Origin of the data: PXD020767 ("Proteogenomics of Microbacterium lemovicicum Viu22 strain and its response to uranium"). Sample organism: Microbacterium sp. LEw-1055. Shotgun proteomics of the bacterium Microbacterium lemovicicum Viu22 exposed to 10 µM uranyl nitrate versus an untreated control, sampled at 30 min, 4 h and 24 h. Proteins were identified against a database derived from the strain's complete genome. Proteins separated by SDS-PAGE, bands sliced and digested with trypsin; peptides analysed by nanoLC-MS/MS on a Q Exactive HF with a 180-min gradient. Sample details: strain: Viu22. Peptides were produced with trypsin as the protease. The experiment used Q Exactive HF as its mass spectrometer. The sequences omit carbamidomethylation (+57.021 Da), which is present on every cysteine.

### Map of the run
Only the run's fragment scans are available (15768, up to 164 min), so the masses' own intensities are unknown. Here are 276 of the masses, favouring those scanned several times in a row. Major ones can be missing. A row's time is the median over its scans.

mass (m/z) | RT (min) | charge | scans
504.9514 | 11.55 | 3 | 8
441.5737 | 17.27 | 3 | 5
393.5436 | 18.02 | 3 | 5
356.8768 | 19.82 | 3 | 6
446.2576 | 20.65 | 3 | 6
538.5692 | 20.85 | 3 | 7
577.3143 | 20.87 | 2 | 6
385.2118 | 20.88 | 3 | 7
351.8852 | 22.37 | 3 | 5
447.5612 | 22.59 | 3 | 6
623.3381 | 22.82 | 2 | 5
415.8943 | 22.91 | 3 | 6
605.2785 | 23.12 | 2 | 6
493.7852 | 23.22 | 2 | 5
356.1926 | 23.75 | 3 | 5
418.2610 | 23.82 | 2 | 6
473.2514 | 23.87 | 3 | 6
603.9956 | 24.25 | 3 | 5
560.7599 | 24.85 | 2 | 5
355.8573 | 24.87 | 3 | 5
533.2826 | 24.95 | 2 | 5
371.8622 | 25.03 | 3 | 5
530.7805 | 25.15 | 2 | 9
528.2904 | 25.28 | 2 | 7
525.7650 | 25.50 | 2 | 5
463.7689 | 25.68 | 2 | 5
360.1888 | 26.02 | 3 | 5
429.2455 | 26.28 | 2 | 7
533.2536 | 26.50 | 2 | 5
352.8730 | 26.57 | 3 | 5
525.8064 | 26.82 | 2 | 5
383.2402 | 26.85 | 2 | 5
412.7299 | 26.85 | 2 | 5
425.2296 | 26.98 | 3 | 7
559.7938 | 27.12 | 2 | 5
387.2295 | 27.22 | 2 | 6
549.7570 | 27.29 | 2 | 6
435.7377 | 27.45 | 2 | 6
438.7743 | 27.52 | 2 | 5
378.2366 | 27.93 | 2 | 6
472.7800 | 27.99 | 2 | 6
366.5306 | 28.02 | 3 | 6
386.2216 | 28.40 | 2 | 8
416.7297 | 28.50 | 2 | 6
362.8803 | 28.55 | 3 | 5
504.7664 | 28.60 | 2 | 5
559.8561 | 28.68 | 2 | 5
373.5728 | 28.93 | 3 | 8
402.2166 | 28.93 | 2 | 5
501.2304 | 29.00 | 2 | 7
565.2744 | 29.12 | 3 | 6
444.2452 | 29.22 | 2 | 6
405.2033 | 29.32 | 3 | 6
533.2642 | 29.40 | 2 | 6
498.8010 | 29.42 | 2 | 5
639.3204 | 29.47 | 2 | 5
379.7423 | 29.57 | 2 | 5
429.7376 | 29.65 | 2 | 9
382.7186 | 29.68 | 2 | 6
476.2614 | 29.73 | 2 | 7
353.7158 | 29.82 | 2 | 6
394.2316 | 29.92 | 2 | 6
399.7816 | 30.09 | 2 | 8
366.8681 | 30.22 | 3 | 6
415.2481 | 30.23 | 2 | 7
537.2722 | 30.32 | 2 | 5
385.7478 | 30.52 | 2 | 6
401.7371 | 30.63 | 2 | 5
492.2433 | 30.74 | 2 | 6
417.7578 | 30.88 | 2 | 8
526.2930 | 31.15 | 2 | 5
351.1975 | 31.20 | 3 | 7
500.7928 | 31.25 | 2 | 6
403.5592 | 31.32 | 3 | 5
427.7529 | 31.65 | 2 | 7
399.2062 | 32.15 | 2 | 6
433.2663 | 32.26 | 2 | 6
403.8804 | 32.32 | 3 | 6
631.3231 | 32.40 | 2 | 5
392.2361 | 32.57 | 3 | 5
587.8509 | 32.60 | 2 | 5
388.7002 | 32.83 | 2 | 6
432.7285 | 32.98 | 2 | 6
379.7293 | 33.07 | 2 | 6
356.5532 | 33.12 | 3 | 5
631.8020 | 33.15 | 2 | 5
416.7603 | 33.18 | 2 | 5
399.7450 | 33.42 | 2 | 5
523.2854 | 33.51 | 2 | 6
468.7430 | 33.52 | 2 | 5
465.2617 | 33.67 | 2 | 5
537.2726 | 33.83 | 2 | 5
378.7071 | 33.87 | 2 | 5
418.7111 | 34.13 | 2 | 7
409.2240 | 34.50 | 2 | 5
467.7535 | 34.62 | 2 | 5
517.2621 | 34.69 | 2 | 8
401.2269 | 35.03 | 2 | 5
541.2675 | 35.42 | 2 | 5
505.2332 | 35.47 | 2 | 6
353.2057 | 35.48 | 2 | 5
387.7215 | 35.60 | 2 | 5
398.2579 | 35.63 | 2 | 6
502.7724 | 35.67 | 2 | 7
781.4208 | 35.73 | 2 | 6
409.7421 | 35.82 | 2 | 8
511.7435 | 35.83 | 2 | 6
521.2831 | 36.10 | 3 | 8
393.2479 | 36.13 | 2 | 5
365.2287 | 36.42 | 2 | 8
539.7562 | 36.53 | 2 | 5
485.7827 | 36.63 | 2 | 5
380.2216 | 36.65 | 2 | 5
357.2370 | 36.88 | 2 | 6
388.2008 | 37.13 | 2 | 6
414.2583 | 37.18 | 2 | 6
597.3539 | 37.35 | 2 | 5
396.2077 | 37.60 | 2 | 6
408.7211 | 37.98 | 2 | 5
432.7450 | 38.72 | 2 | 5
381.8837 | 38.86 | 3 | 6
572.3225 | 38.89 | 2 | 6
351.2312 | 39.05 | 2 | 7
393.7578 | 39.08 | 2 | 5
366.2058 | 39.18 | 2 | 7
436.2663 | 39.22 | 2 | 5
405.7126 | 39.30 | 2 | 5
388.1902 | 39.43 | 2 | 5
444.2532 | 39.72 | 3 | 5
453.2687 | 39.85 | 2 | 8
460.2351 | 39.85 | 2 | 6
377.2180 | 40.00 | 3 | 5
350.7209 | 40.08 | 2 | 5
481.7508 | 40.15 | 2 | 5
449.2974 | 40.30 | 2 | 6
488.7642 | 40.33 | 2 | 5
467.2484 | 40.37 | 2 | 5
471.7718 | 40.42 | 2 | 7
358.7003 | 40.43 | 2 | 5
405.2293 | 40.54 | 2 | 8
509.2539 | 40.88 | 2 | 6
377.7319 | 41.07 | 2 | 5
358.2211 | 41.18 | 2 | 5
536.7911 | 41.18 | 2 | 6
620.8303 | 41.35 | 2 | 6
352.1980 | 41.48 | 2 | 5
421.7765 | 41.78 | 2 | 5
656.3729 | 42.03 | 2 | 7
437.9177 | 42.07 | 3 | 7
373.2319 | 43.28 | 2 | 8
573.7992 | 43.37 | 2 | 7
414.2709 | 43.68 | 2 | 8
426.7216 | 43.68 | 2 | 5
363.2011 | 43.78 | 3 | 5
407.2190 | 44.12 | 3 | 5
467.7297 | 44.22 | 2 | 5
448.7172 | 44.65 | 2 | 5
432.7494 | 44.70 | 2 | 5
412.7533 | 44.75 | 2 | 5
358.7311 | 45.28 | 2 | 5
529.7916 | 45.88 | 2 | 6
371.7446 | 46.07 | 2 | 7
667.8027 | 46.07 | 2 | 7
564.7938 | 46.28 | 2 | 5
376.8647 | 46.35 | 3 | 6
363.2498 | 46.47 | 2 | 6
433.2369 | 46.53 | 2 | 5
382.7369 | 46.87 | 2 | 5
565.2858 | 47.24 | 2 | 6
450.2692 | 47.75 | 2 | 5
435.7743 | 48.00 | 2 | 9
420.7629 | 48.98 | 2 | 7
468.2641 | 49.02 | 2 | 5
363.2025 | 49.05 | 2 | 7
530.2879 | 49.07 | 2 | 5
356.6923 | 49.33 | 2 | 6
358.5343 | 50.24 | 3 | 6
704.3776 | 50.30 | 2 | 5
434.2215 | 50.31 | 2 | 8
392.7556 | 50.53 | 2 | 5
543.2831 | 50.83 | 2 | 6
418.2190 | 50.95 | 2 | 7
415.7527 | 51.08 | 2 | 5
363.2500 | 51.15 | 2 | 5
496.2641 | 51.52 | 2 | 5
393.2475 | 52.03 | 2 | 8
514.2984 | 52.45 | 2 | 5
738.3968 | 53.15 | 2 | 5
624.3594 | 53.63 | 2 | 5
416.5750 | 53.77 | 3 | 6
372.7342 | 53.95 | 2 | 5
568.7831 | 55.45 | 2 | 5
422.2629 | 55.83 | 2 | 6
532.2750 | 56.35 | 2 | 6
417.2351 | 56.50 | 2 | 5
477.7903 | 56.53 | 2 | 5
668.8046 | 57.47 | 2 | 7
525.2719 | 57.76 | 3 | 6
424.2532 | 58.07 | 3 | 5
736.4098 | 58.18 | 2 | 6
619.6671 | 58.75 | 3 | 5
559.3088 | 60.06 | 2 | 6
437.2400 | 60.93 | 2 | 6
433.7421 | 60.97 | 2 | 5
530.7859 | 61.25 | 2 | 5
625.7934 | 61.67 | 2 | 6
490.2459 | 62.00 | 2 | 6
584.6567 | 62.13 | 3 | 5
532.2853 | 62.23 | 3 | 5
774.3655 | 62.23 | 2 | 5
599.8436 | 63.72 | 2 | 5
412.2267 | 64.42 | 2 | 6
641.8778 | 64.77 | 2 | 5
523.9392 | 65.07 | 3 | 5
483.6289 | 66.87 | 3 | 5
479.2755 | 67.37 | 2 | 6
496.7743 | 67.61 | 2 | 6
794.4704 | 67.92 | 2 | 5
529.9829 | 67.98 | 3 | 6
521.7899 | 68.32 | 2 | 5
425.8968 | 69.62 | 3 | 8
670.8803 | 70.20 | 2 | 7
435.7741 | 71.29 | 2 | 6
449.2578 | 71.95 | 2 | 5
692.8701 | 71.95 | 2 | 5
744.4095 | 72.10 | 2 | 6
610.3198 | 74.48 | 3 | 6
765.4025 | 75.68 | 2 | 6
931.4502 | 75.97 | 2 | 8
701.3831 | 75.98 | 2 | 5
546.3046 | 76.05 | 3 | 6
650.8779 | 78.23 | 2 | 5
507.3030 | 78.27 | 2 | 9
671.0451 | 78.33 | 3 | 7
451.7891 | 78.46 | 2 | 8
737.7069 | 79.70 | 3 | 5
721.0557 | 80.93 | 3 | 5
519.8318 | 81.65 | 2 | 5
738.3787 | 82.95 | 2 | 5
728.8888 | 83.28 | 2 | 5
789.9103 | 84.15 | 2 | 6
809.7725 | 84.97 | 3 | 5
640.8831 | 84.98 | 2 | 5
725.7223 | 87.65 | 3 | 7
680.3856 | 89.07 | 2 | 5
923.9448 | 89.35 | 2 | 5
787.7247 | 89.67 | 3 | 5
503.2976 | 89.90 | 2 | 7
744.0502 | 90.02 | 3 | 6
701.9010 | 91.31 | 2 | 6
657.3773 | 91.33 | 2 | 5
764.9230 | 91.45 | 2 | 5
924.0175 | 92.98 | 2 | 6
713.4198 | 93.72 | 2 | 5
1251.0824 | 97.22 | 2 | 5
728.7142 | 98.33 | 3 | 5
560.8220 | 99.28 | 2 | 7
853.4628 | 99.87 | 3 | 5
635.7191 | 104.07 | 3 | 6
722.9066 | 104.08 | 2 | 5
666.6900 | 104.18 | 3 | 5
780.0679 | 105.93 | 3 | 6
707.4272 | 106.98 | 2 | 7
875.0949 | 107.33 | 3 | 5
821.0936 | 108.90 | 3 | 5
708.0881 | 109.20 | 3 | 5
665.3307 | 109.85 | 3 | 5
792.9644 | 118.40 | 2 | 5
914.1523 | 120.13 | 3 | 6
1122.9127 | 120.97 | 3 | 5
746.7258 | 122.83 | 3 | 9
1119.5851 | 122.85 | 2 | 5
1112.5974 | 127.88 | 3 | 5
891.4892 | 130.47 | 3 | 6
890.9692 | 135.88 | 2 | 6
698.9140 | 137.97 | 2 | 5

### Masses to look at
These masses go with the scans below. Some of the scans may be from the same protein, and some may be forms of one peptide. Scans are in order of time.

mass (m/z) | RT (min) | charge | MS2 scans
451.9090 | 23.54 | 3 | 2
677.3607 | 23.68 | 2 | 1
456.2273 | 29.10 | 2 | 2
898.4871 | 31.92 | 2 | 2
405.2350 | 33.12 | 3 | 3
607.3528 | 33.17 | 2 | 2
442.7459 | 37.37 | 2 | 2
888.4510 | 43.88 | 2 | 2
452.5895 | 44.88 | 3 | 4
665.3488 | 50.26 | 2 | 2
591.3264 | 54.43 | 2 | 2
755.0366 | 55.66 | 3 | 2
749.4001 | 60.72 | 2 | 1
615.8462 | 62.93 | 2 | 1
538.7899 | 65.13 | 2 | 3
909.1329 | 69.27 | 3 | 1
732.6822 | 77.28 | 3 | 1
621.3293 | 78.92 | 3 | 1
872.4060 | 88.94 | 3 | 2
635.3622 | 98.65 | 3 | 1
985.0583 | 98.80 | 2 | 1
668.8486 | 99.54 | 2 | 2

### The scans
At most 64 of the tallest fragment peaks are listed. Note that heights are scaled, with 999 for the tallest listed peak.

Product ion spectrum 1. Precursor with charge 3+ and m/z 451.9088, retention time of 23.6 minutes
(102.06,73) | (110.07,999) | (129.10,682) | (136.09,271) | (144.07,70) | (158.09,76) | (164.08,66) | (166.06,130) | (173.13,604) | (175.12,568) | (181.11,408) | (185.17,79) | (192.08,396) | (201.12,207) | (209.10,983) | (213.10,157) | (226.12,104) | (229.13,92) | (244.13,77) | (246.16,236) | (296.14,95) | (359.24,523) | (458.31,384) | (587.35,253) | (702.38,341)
Possible peptides:
- AHSLDKDEVIAR [0.99]
From: RNA helicase (NS220_04030, A0A147EZJ6, Microbacterium testaceum)
What each peak is:
  110.07 immonium H
  209.10 b2
  173.13 internal SL-CO
  175.12 y1
  359.24 y3
  181.11 a2
  458.31 y4
  702.38 y6
  587.35 y5
  246.16 y2
  201.12 internal SL
  296.14 b3
  229.13 y2-NH3
  158.09 y1-NH3
  102.06 immonium E

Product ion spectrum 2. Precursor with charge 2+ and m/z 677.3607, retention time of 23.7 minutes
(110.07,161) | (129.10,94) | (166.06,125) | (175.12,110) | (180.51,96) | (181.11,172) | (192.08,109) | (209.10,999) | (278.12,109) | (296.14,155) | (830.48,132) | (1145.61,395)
The same neutral mass as scan 1, at another charge and at about the same time. Recurring here: that scan's b2, b3 and y1.
Possible peptides:
- AHSLDKDEVIAR [0.90]
From: RNA helicase (NS220_04030, A0A147EZJ6, Microbacterium testaceum)
What each peak is:
  209.10 b2
  1145.61 y10
  181.11 a2
  110.07 immonium H
  296.14 b3
  830.48 y7
  175.12 y1
  278.12 b3-H2O

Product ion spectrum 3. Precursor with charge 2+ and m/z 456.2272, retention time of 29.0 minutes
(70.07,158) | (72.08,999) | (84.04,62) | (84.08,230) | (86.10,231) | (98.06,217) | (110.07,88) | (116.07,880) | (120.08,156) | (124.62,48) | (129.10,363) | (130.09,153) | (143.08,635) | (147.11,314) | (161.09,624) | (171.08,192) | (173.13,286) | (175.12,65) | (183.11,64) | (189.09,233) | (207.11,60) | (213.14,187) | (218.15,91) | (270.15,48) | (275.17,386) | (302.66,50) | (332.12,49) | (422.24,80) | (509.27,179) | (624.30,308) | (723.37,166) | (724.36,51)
Possible peptides:
- STVDSFGAK [0.99]
From: Aconitate hydratase (acnA, A0A147EU82, Microbacterium testaceum)
What each peak is:
  72.08 immonium V
  161.09 a2
  275.17 y3
  129.10 y1-H2O
  147.11 y1
  624.30 y6
  189.09 b2
  84.08 immonium K-NH3
  171.08 b2-H2O
  509.27 y5
  723.37 y7
  120.08 immonium F
  130.09 y1-NH3
  218.15 y2
  422.24 y4
  270.15 b3-H2O

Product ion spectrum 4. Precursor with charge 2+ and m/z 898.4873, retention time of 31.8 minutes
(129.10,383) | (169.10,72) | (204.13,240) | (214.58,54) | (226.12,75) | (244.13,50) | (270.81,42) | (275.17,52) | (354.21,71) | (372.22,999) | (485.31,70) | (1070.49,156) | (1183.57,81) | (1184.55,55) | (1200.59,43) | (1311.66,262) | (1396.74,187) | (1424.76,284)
Possible peptides:
- TGRNPQTGEEIKIPAGK [0.90]
What each peak is:
  372.22 y4
  129.10 y1-H2O
  1424.76 b13
  1311.66 b12
  204.13 y2
  1070.49 b10
  1183.57 b11
  226.12 internal PQ
  169.10 internal PA
  354.21 y4-H2O
  485.31 y5
  275.17 y3

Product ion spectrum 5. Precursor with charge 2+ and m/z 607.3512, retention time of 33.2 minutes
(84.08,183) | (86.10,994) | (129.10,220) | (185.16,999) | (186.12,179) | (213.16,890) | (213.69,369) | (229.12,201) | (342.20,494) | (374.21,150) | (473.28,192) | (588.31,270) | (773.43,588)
Possible peptides:
- LVEVGKDVAAGR [0.99]
What each peak is:
  185.16 a2
  86.10 immonium L/I
  213.16 b2
  773.43 y8
  342.20 b3
  588.31 y6
  229.12 internal VE
  473.28 y5
  84.08 immonium K-NH3
  186.12 internal GK
  374.21 y4

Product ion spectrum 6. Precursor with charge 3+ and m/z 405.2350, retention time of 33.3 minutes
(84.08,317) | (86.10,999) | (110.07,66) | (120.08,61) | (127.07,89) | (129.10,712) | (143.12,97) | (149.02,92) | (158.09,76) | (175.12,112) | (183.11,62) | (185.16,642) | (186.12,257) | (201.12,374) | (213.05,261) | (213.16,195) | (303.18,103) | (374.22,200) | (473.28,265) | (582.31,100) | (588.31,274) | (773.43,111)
Same neutral mass as scan 5, in a different charge state and at about the same time. Shared peaks include that scan's b2, y4, y5, y6 and y8.
Possible peptides:
- LVEVGKDVAAGR [0.99]
What each peak is:
  86.10 immonium L/I
  185.16 a2
  84.08 immonium K-NH3
  588.31 y6
  473.28 y5
  186.12 internal GK
  374.22 y4
  213.16 b2
  175.12 y1
  773.43 y8
  303.18 y3
  158.09 y1-NH3

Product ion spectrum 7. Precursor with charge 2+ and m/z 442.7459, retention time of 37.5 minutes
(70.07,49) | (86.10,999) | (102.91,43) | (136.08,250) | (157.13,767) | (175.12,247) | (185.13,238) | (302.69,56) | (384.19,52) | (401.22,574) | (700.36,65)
Possible peptides:
- AILADPER [0.60]
- another sequence or form [0.40]
What each peak is:
  86.10 immonium L/I
  157.13 a2
  401.22 y3
  175.12 y1
  185.13 b2
  700.36 y6
  384.19 y3-NH3
  70.07 immonium P

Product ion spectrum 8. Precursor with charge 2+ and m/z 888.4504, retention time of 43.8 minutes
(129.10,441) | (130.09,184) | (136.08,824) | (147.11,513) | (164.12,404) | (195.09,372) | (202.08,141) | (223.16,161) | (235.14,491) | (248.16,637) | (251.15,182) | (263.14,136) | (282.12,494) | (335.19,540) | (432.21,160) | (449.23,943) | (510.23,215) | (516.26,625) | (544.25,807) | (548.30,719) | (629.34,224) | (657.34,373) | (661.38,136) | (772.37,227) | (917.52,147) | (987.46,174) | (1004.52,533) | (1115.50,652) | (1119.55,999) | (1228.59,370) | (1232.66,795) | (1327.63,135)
Possible peptides:
- VYSGHLDSGAQIVNSTK [0.99]
What each peak is:
  1119.55 y11
  449.23 y4
  136.08 immonium Y
  544.25 b5
  1232.66 y12
  548.30 y5
  1115.50 b11
  248.16 y2
  516.26 a5
  335.19 y3
  1004.52 y10
  147.11 y1
  282.12 internal SGH
  235.14 a2
  129.10 y1-H2O
  657.34 b6
  195.09 internal GH
  1228.59 b12
  772.37 b7
  629.34 a6
  130.09 y1-NH3
  251.15 internal HL
  987.46 b10
  223.16 internal HL-CO
  432.21 y4-NH3
  917.52 y9
  202.08 internal NS
  263.14 b2
  661.38 y6

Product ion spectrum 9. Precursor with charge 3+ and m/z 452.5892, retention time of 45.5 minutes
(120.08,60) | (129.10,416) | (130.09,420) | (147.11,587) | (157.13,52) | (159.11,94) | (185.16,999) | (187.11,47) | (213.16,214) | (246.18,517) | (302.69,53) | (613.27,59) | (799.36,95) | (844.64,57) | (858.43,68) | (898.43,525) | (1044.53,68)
Possible peptides:
- VIVSVPREDDVK [0.90]
What each peak is:
  185.16 a2
  147.11 y1
  246.18 y2
  130.09 y1-NH3
  129.10 y1-H2O
  213.16 b2
  159.11 internal VS-CO
  858.43 y7
  1044.53 y9
  187.11 internal VS

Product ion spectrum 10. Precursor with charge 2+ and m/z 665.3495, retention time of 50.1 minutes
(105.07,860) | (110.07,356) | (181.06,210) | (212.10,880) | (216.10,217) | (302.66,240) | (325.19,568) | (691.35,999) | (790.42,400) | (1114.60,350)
Possible peptides:
- SQPNLVGYGAAPR [0.90]
What each peak is:
  691.35 y7
  790.42 y8
  1114.60 y11
  216.10 b2

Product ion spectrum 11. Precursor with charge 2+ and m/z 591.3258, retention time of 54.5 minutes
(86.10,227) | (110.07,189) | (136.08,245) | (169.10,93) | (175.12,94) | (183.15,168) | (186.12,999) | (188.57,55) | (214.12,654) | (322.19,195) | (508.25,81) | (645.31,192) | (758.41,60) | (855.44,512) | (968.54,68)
Possible peptides:
- NVLPIHGEFR [0.99]
What each peak is:
  186.12 a2
  214.12 b2
  855.44 y7
  86.10 immonium L/I
  322.19 y2
  645.31 y5
  110.07 immonium H
  175.12 y1
  508.25 y4
  968.54 y8

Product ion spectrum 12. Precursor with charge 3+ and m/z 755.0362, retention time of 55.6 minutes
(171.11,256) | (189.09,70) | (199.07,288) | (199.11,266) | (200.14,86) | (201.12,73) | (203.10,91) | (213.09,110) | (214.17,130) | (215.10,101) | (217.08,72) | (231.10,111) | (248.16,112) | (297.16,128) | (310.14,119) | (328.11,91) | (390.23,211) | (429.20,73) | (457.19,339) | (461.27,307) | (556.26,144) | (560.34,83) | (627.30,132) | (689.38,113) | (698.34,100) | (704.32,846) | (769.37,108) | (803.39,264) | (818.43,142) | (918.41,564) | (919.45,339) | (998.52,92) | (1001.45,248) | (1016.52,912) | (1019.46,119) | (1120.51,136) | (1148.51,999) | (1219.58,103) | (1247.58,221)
Possible peptides:
- TRTTEDVDTEVPTEEVAAATK [0.99]
What each peak is:
  1148.51 b10
  1016.52 y10
  704.32 b6
  918.41 b8
  457.19 internal PTEE
  461.27 y5
  199.07 internal DT-H2O
  199.11 internal PT
  803.39 b7
  171.11 internal VA
  1001.45 b9-H2O
  1247.58 b11
  390.23 y4
  556.26 internal PTEEV
  818.43 y8
  1120.51 a10
  1019.46 b9
  689.38 y7
  248.16 y2
  231.10 internal TE
  213.09 internal TE-H2O
  1219.58 a11
  215.10 internal DV
  998.52 y10-H2O
  203.10 internal TT
  560.34 y6
  429.20 internal EEVA
  217.08 internal DT
  189.09 internal DT-CO

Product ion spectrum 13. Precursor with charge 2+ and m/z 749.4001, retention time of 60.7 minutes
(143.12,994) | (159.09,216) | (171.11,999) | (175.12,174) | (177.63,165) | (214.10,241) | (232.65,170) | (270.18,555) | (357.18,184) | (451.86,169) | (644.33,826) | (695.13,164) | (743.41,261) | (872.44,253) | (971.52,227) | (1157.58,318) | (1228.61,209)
Possible peptides:
- AVVAGEVEVPVGSER [0.99]
What each peak is:
  171.11 b2
  143.12 a2
  644.33 y6
  270.18 b3
  1157.58 y11
  743.41 y7
  971.52 y9
  1228.61 y12
  357.18 internal VAGE
  175.12 y1

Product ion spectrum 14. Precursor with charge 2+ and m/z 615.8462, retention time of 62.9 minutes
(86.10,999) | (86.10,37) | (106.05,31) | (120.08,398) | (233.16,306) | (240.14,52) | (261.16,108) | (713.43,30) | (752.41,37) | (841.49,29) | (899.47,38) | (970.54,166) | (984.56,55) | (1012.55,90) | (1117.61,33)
Possible peptides:
- IFEQVRPAAIS [0.99]
What each peak is:
  86.10 immonium L/I
  120.08 immonium F
  233.16 a2
  970.54 y9
  261.16 b2
  1012.55 b9
  240.14 internal PAA
  1117.61 y10
  106.05 y1
  713.43 y7
  841.49 y8

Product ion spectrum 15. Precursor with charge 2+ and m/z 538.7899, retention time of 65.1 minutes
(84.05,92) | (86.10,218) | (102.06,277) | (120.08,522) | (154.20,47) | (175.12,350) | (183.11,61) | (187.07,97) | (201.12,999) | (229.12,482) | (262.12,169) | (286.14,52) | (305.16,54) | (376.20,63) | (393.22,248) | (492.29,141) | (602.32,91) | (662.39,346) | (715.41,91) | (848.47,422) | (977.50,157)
Possible peptides:
- VEGEGLVAFR [0.99]
What each peak is:
  201.12 a2
  120.08 immonium F
  229.12 b2
  848.47 y8
  175.12 y1
  662.39 y6
  102.06 immonium E
  393.22 y3
  86.10 immonium L/I
  977.50 y9
  492.29 y4
  187.07 internal EG
  84.05 immonium E-H2O
  376.20 y3-NH3
  305.16 y2-NH3
  286.14 b3

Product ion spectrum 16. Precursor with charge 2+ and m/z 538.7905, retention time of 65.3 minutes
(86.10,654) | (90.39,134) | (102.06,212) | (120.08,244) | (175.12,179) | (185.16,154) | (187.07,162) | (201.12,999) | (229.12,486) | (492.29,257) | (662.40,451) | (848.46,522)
Same precursor as scan 15 and at about the same time. Shared peaks include that scan's b2, y1, y4, y6 and y8.
Possible peptides:
- VEGEGLVAFR [0.90]
What each peak is:
  201.12 a2
  86.10 immonium L/I
  848.46 y8
  229.12 b2
  662.40 y6
  492.29 y4
  120.08 immonium F
  102.06 immonium E
  175.12 y1
  187.07 internal EG

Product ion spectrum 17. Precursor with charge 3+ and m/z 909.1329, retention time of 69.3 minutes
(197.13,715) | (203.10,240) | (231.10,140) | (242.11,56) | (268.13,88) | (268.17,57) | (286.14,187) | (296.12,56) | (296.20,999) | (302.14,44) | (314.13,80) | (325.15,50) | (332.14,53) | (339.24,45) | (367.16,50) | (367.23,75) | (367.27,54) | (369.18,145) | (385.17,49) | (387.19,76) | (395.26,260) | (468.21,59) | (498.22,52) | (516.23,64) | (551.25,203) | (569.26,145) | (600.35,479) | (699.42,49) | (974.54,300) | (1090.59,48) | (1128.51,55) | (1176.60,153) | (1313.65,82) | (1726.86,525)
Possible peptides:
- TTTTEAPVVVPGSTAHSDGAFVPVQTR [0.90]
What each peak is:
  296.20 internal PVV
  1726.86 y17
  600.35 y5
  974.54 y9
  395.26 internal PVVV
  203.10 b2
  286.14 b3-H2O
  1176.60 y11
  1313.65 y12
  314.13 internal TTE-H2O
  387.19 b4-H2O
  516.23 b5-H2O
  268.17 internal APV
  242.11 internal PGS
  332.14 internal TTE
  699.42 y6
  302.14 internal TEA

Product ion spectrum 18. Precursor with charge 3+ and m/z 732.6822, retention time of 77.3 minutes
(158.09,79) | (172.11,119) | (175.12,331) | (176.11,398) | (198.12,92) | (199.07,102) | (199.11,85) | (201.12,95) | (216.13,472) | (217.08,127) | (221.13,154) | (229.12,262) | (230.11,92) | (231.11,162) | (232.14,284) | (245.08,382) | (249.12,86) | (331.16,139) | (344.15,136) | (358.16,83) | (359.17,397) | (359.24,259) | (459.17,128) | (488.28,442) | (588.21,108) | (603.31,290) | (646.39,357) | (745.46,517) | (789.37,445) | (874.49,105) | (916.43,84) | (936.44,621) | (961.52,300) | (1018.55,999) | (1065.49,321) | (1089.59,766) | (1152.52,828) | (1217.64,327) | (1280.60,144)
Possible peptides:
- SKDDLDELKSEFGEDELAR [0.99]
What each peak is:
  1152.52 y10
  936.44 y8
  216.13 b2
  789.37 y7
  488.28 y4
  245.08 internal DE
  175.12 y1
  1065.49 y9
  603.31 y5
  229.12 internal DL
  359.24 y3
  1280.60 y11
  331.16 b3
  344.15 internal DDL
  459.17 internal DDLD
  217.08 internal SE
  199.07 internal SE-H2O
  201.12 internal DL-CO
  198.12 b2-H2O
  199.11 b2-NH3
  916.43 b8
  358.16 y6-NH3++
  158.09 y1-NH3
Looks chimeric with: FTQAGSEVSTLLGR, charge 2, m/z 733.39; its peaks: y2 232.14, b2 249.12, y6 646.39, y7 745.46, y8 874.49, y10 1018.55, y11 1089.59, y12 1217.64

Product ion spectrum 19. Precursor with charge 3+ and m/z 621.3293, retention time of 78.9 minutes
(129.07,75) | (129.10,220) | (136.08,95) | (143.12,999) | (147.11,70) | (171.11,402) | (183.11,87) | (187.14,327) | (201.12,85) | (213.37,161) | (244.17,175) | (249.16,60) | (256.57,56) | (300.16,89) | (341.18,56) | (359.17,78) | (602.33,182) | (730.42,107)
Possible peptides:
- GLEVGADDYIVKPFNPK [0.90]
What each peak is:
  143.12 a2
  171.11 b2
  129.10 y1-H2O
  602.33 y5
  244.17 y2
  730.42 y6
  136.08 immonium Y
  300.16 b3
  359.17 internal PFN
  129.07 internal GA
  147.11 y1
  341.18 y3-NH3

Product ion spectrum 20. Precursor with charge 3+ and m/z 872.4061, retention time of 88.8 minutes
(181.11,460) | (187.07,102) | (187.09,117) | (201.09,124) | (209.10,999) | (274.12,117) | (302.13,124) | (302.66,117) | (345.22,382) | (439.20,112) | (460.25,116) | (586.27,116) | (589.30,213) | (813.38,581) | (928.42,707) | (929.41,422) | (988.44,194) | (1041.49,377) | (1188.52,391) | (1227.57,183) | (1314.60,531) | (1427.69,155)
Possible peptides:
- HATEFTSVDAEISWIDSHEDVAR [0.99]
What each peak is:
  209.10 b2
  928.42 y8
  813.38 y7
  1314.60 y11
  181.11 a2
  1188.52 b11
  345.22 y3
  1041.49 y9
  589.30 y5
  988.44 b9
  1227.57 y10
  1427.69 y12
  201.09 internal AE
  302.13 internal ATE
  274.12 internal SW
  586.27 b5
  460.25 y4
  439.20 b4
  187.07 internal DA

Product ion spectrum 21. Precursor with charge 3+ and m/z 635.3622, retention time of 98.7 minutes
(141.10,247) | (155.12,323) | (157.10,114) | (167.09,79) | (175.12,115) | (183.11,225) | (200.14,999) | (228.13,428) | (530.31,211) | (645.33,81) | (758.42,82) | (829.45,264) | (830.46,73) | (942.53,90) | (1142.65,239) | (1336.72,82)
Possible peptides:
- NIGVALGHSLLALDNLQR [0.99]
What each peak is:
  200.14 a2
  228.13 b2
  829.45 y7
  1142.65 y10
  530.31 y4
  175.12 y1
  157.10 internal GV
  942.53 y8
  758.42 y6
  645.33 y5
  830.46 y16-NH3++

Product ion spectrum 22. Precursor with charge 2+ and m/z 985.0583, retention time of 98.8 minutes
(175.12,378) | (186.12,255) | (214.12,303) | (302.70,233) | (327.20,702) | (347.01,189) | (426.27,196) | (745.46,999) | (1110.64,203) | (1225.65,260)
Possible peptides:
- NVLVIIARDDDLSALSVR [0.90]
What each peak is:
  745.46 y7
  327.20 b3
  175.12 y1
  214.12 b2
  186.12 a2
  426.27 b4

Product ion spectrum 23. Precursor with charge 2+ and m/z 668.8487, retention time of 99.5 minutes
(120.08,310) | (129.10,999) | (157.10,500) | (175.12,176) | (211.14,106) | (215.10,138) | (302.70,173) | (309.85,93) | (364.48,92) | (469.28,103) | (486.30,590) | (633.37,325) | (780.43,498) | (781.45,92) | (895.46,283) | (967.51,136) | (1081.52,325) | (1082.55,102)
Possible peptides:
- GVVDADFFPLTR [0.99]
What each peak is:
  129.10 a2
  486.30 y4
  157.10 b2
  633.37 y5
  1081.52 y9
  120.08 immonium F
  895.46 y7
  175.12 y1
  215.10 internal VD
  211.14 internal PL
  469.28 y4-NH3

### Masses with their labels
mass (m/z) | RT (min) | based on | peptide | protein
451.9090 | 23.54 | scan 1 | AHSLDKDEVIAR | RNA helicase (A0A147EZJ6)
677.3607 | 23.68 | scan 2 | AHSLDKDEVIAR | RNA helicase (A0A147EZJ6)
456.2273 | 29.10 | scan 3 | STVDSFGAK | acnA
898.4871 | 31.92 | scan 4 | TGRNPQTGEEIKIPAGK | -
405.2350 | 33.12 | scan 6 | LVEVGKDVAAGR | -
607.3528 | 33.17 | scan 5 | LVEVGKDVAAGR | -
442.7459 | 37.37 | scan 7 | AILADPER (uncertain) | -
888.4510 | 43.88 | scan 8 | VYSGHLDSGAQIVNSTK | -
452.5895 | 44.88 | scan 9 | VIVSVPREDDVK | -
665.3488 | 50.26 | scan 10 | SQPNLVGYGAAPR | -
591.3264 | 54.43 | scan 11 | NVLPIHGEFR | -
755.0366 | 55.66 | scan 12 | TRTTEDVDTEVPTEEVAAATK | -
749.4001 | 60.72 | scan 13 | AVVAGEVEVPVGSER | -
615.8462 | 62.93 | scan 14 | IFEQVRPAAIS | -
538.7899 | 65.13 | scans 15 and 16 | VEGEGLVAFR | -
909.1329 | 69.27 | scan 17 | TTTTEAPVVVPGSTAHSDGAFVPVQTR | -
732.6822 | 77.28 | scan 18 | SKDDLDELKSEFGEDELAR | -
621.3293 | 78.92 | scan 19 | GLEVGADDYIVKPFNPK | -
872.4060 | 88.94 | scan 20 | HATEFTSVDAEISWIDSHEDVAR | -
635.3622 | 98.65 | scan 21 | NIGVALGHSLLALDNLQR | -
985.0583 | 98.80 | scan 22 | NVLVIIARDDDLSALSVR | -
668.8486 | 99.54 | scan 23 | GVVDADFFPLTR | -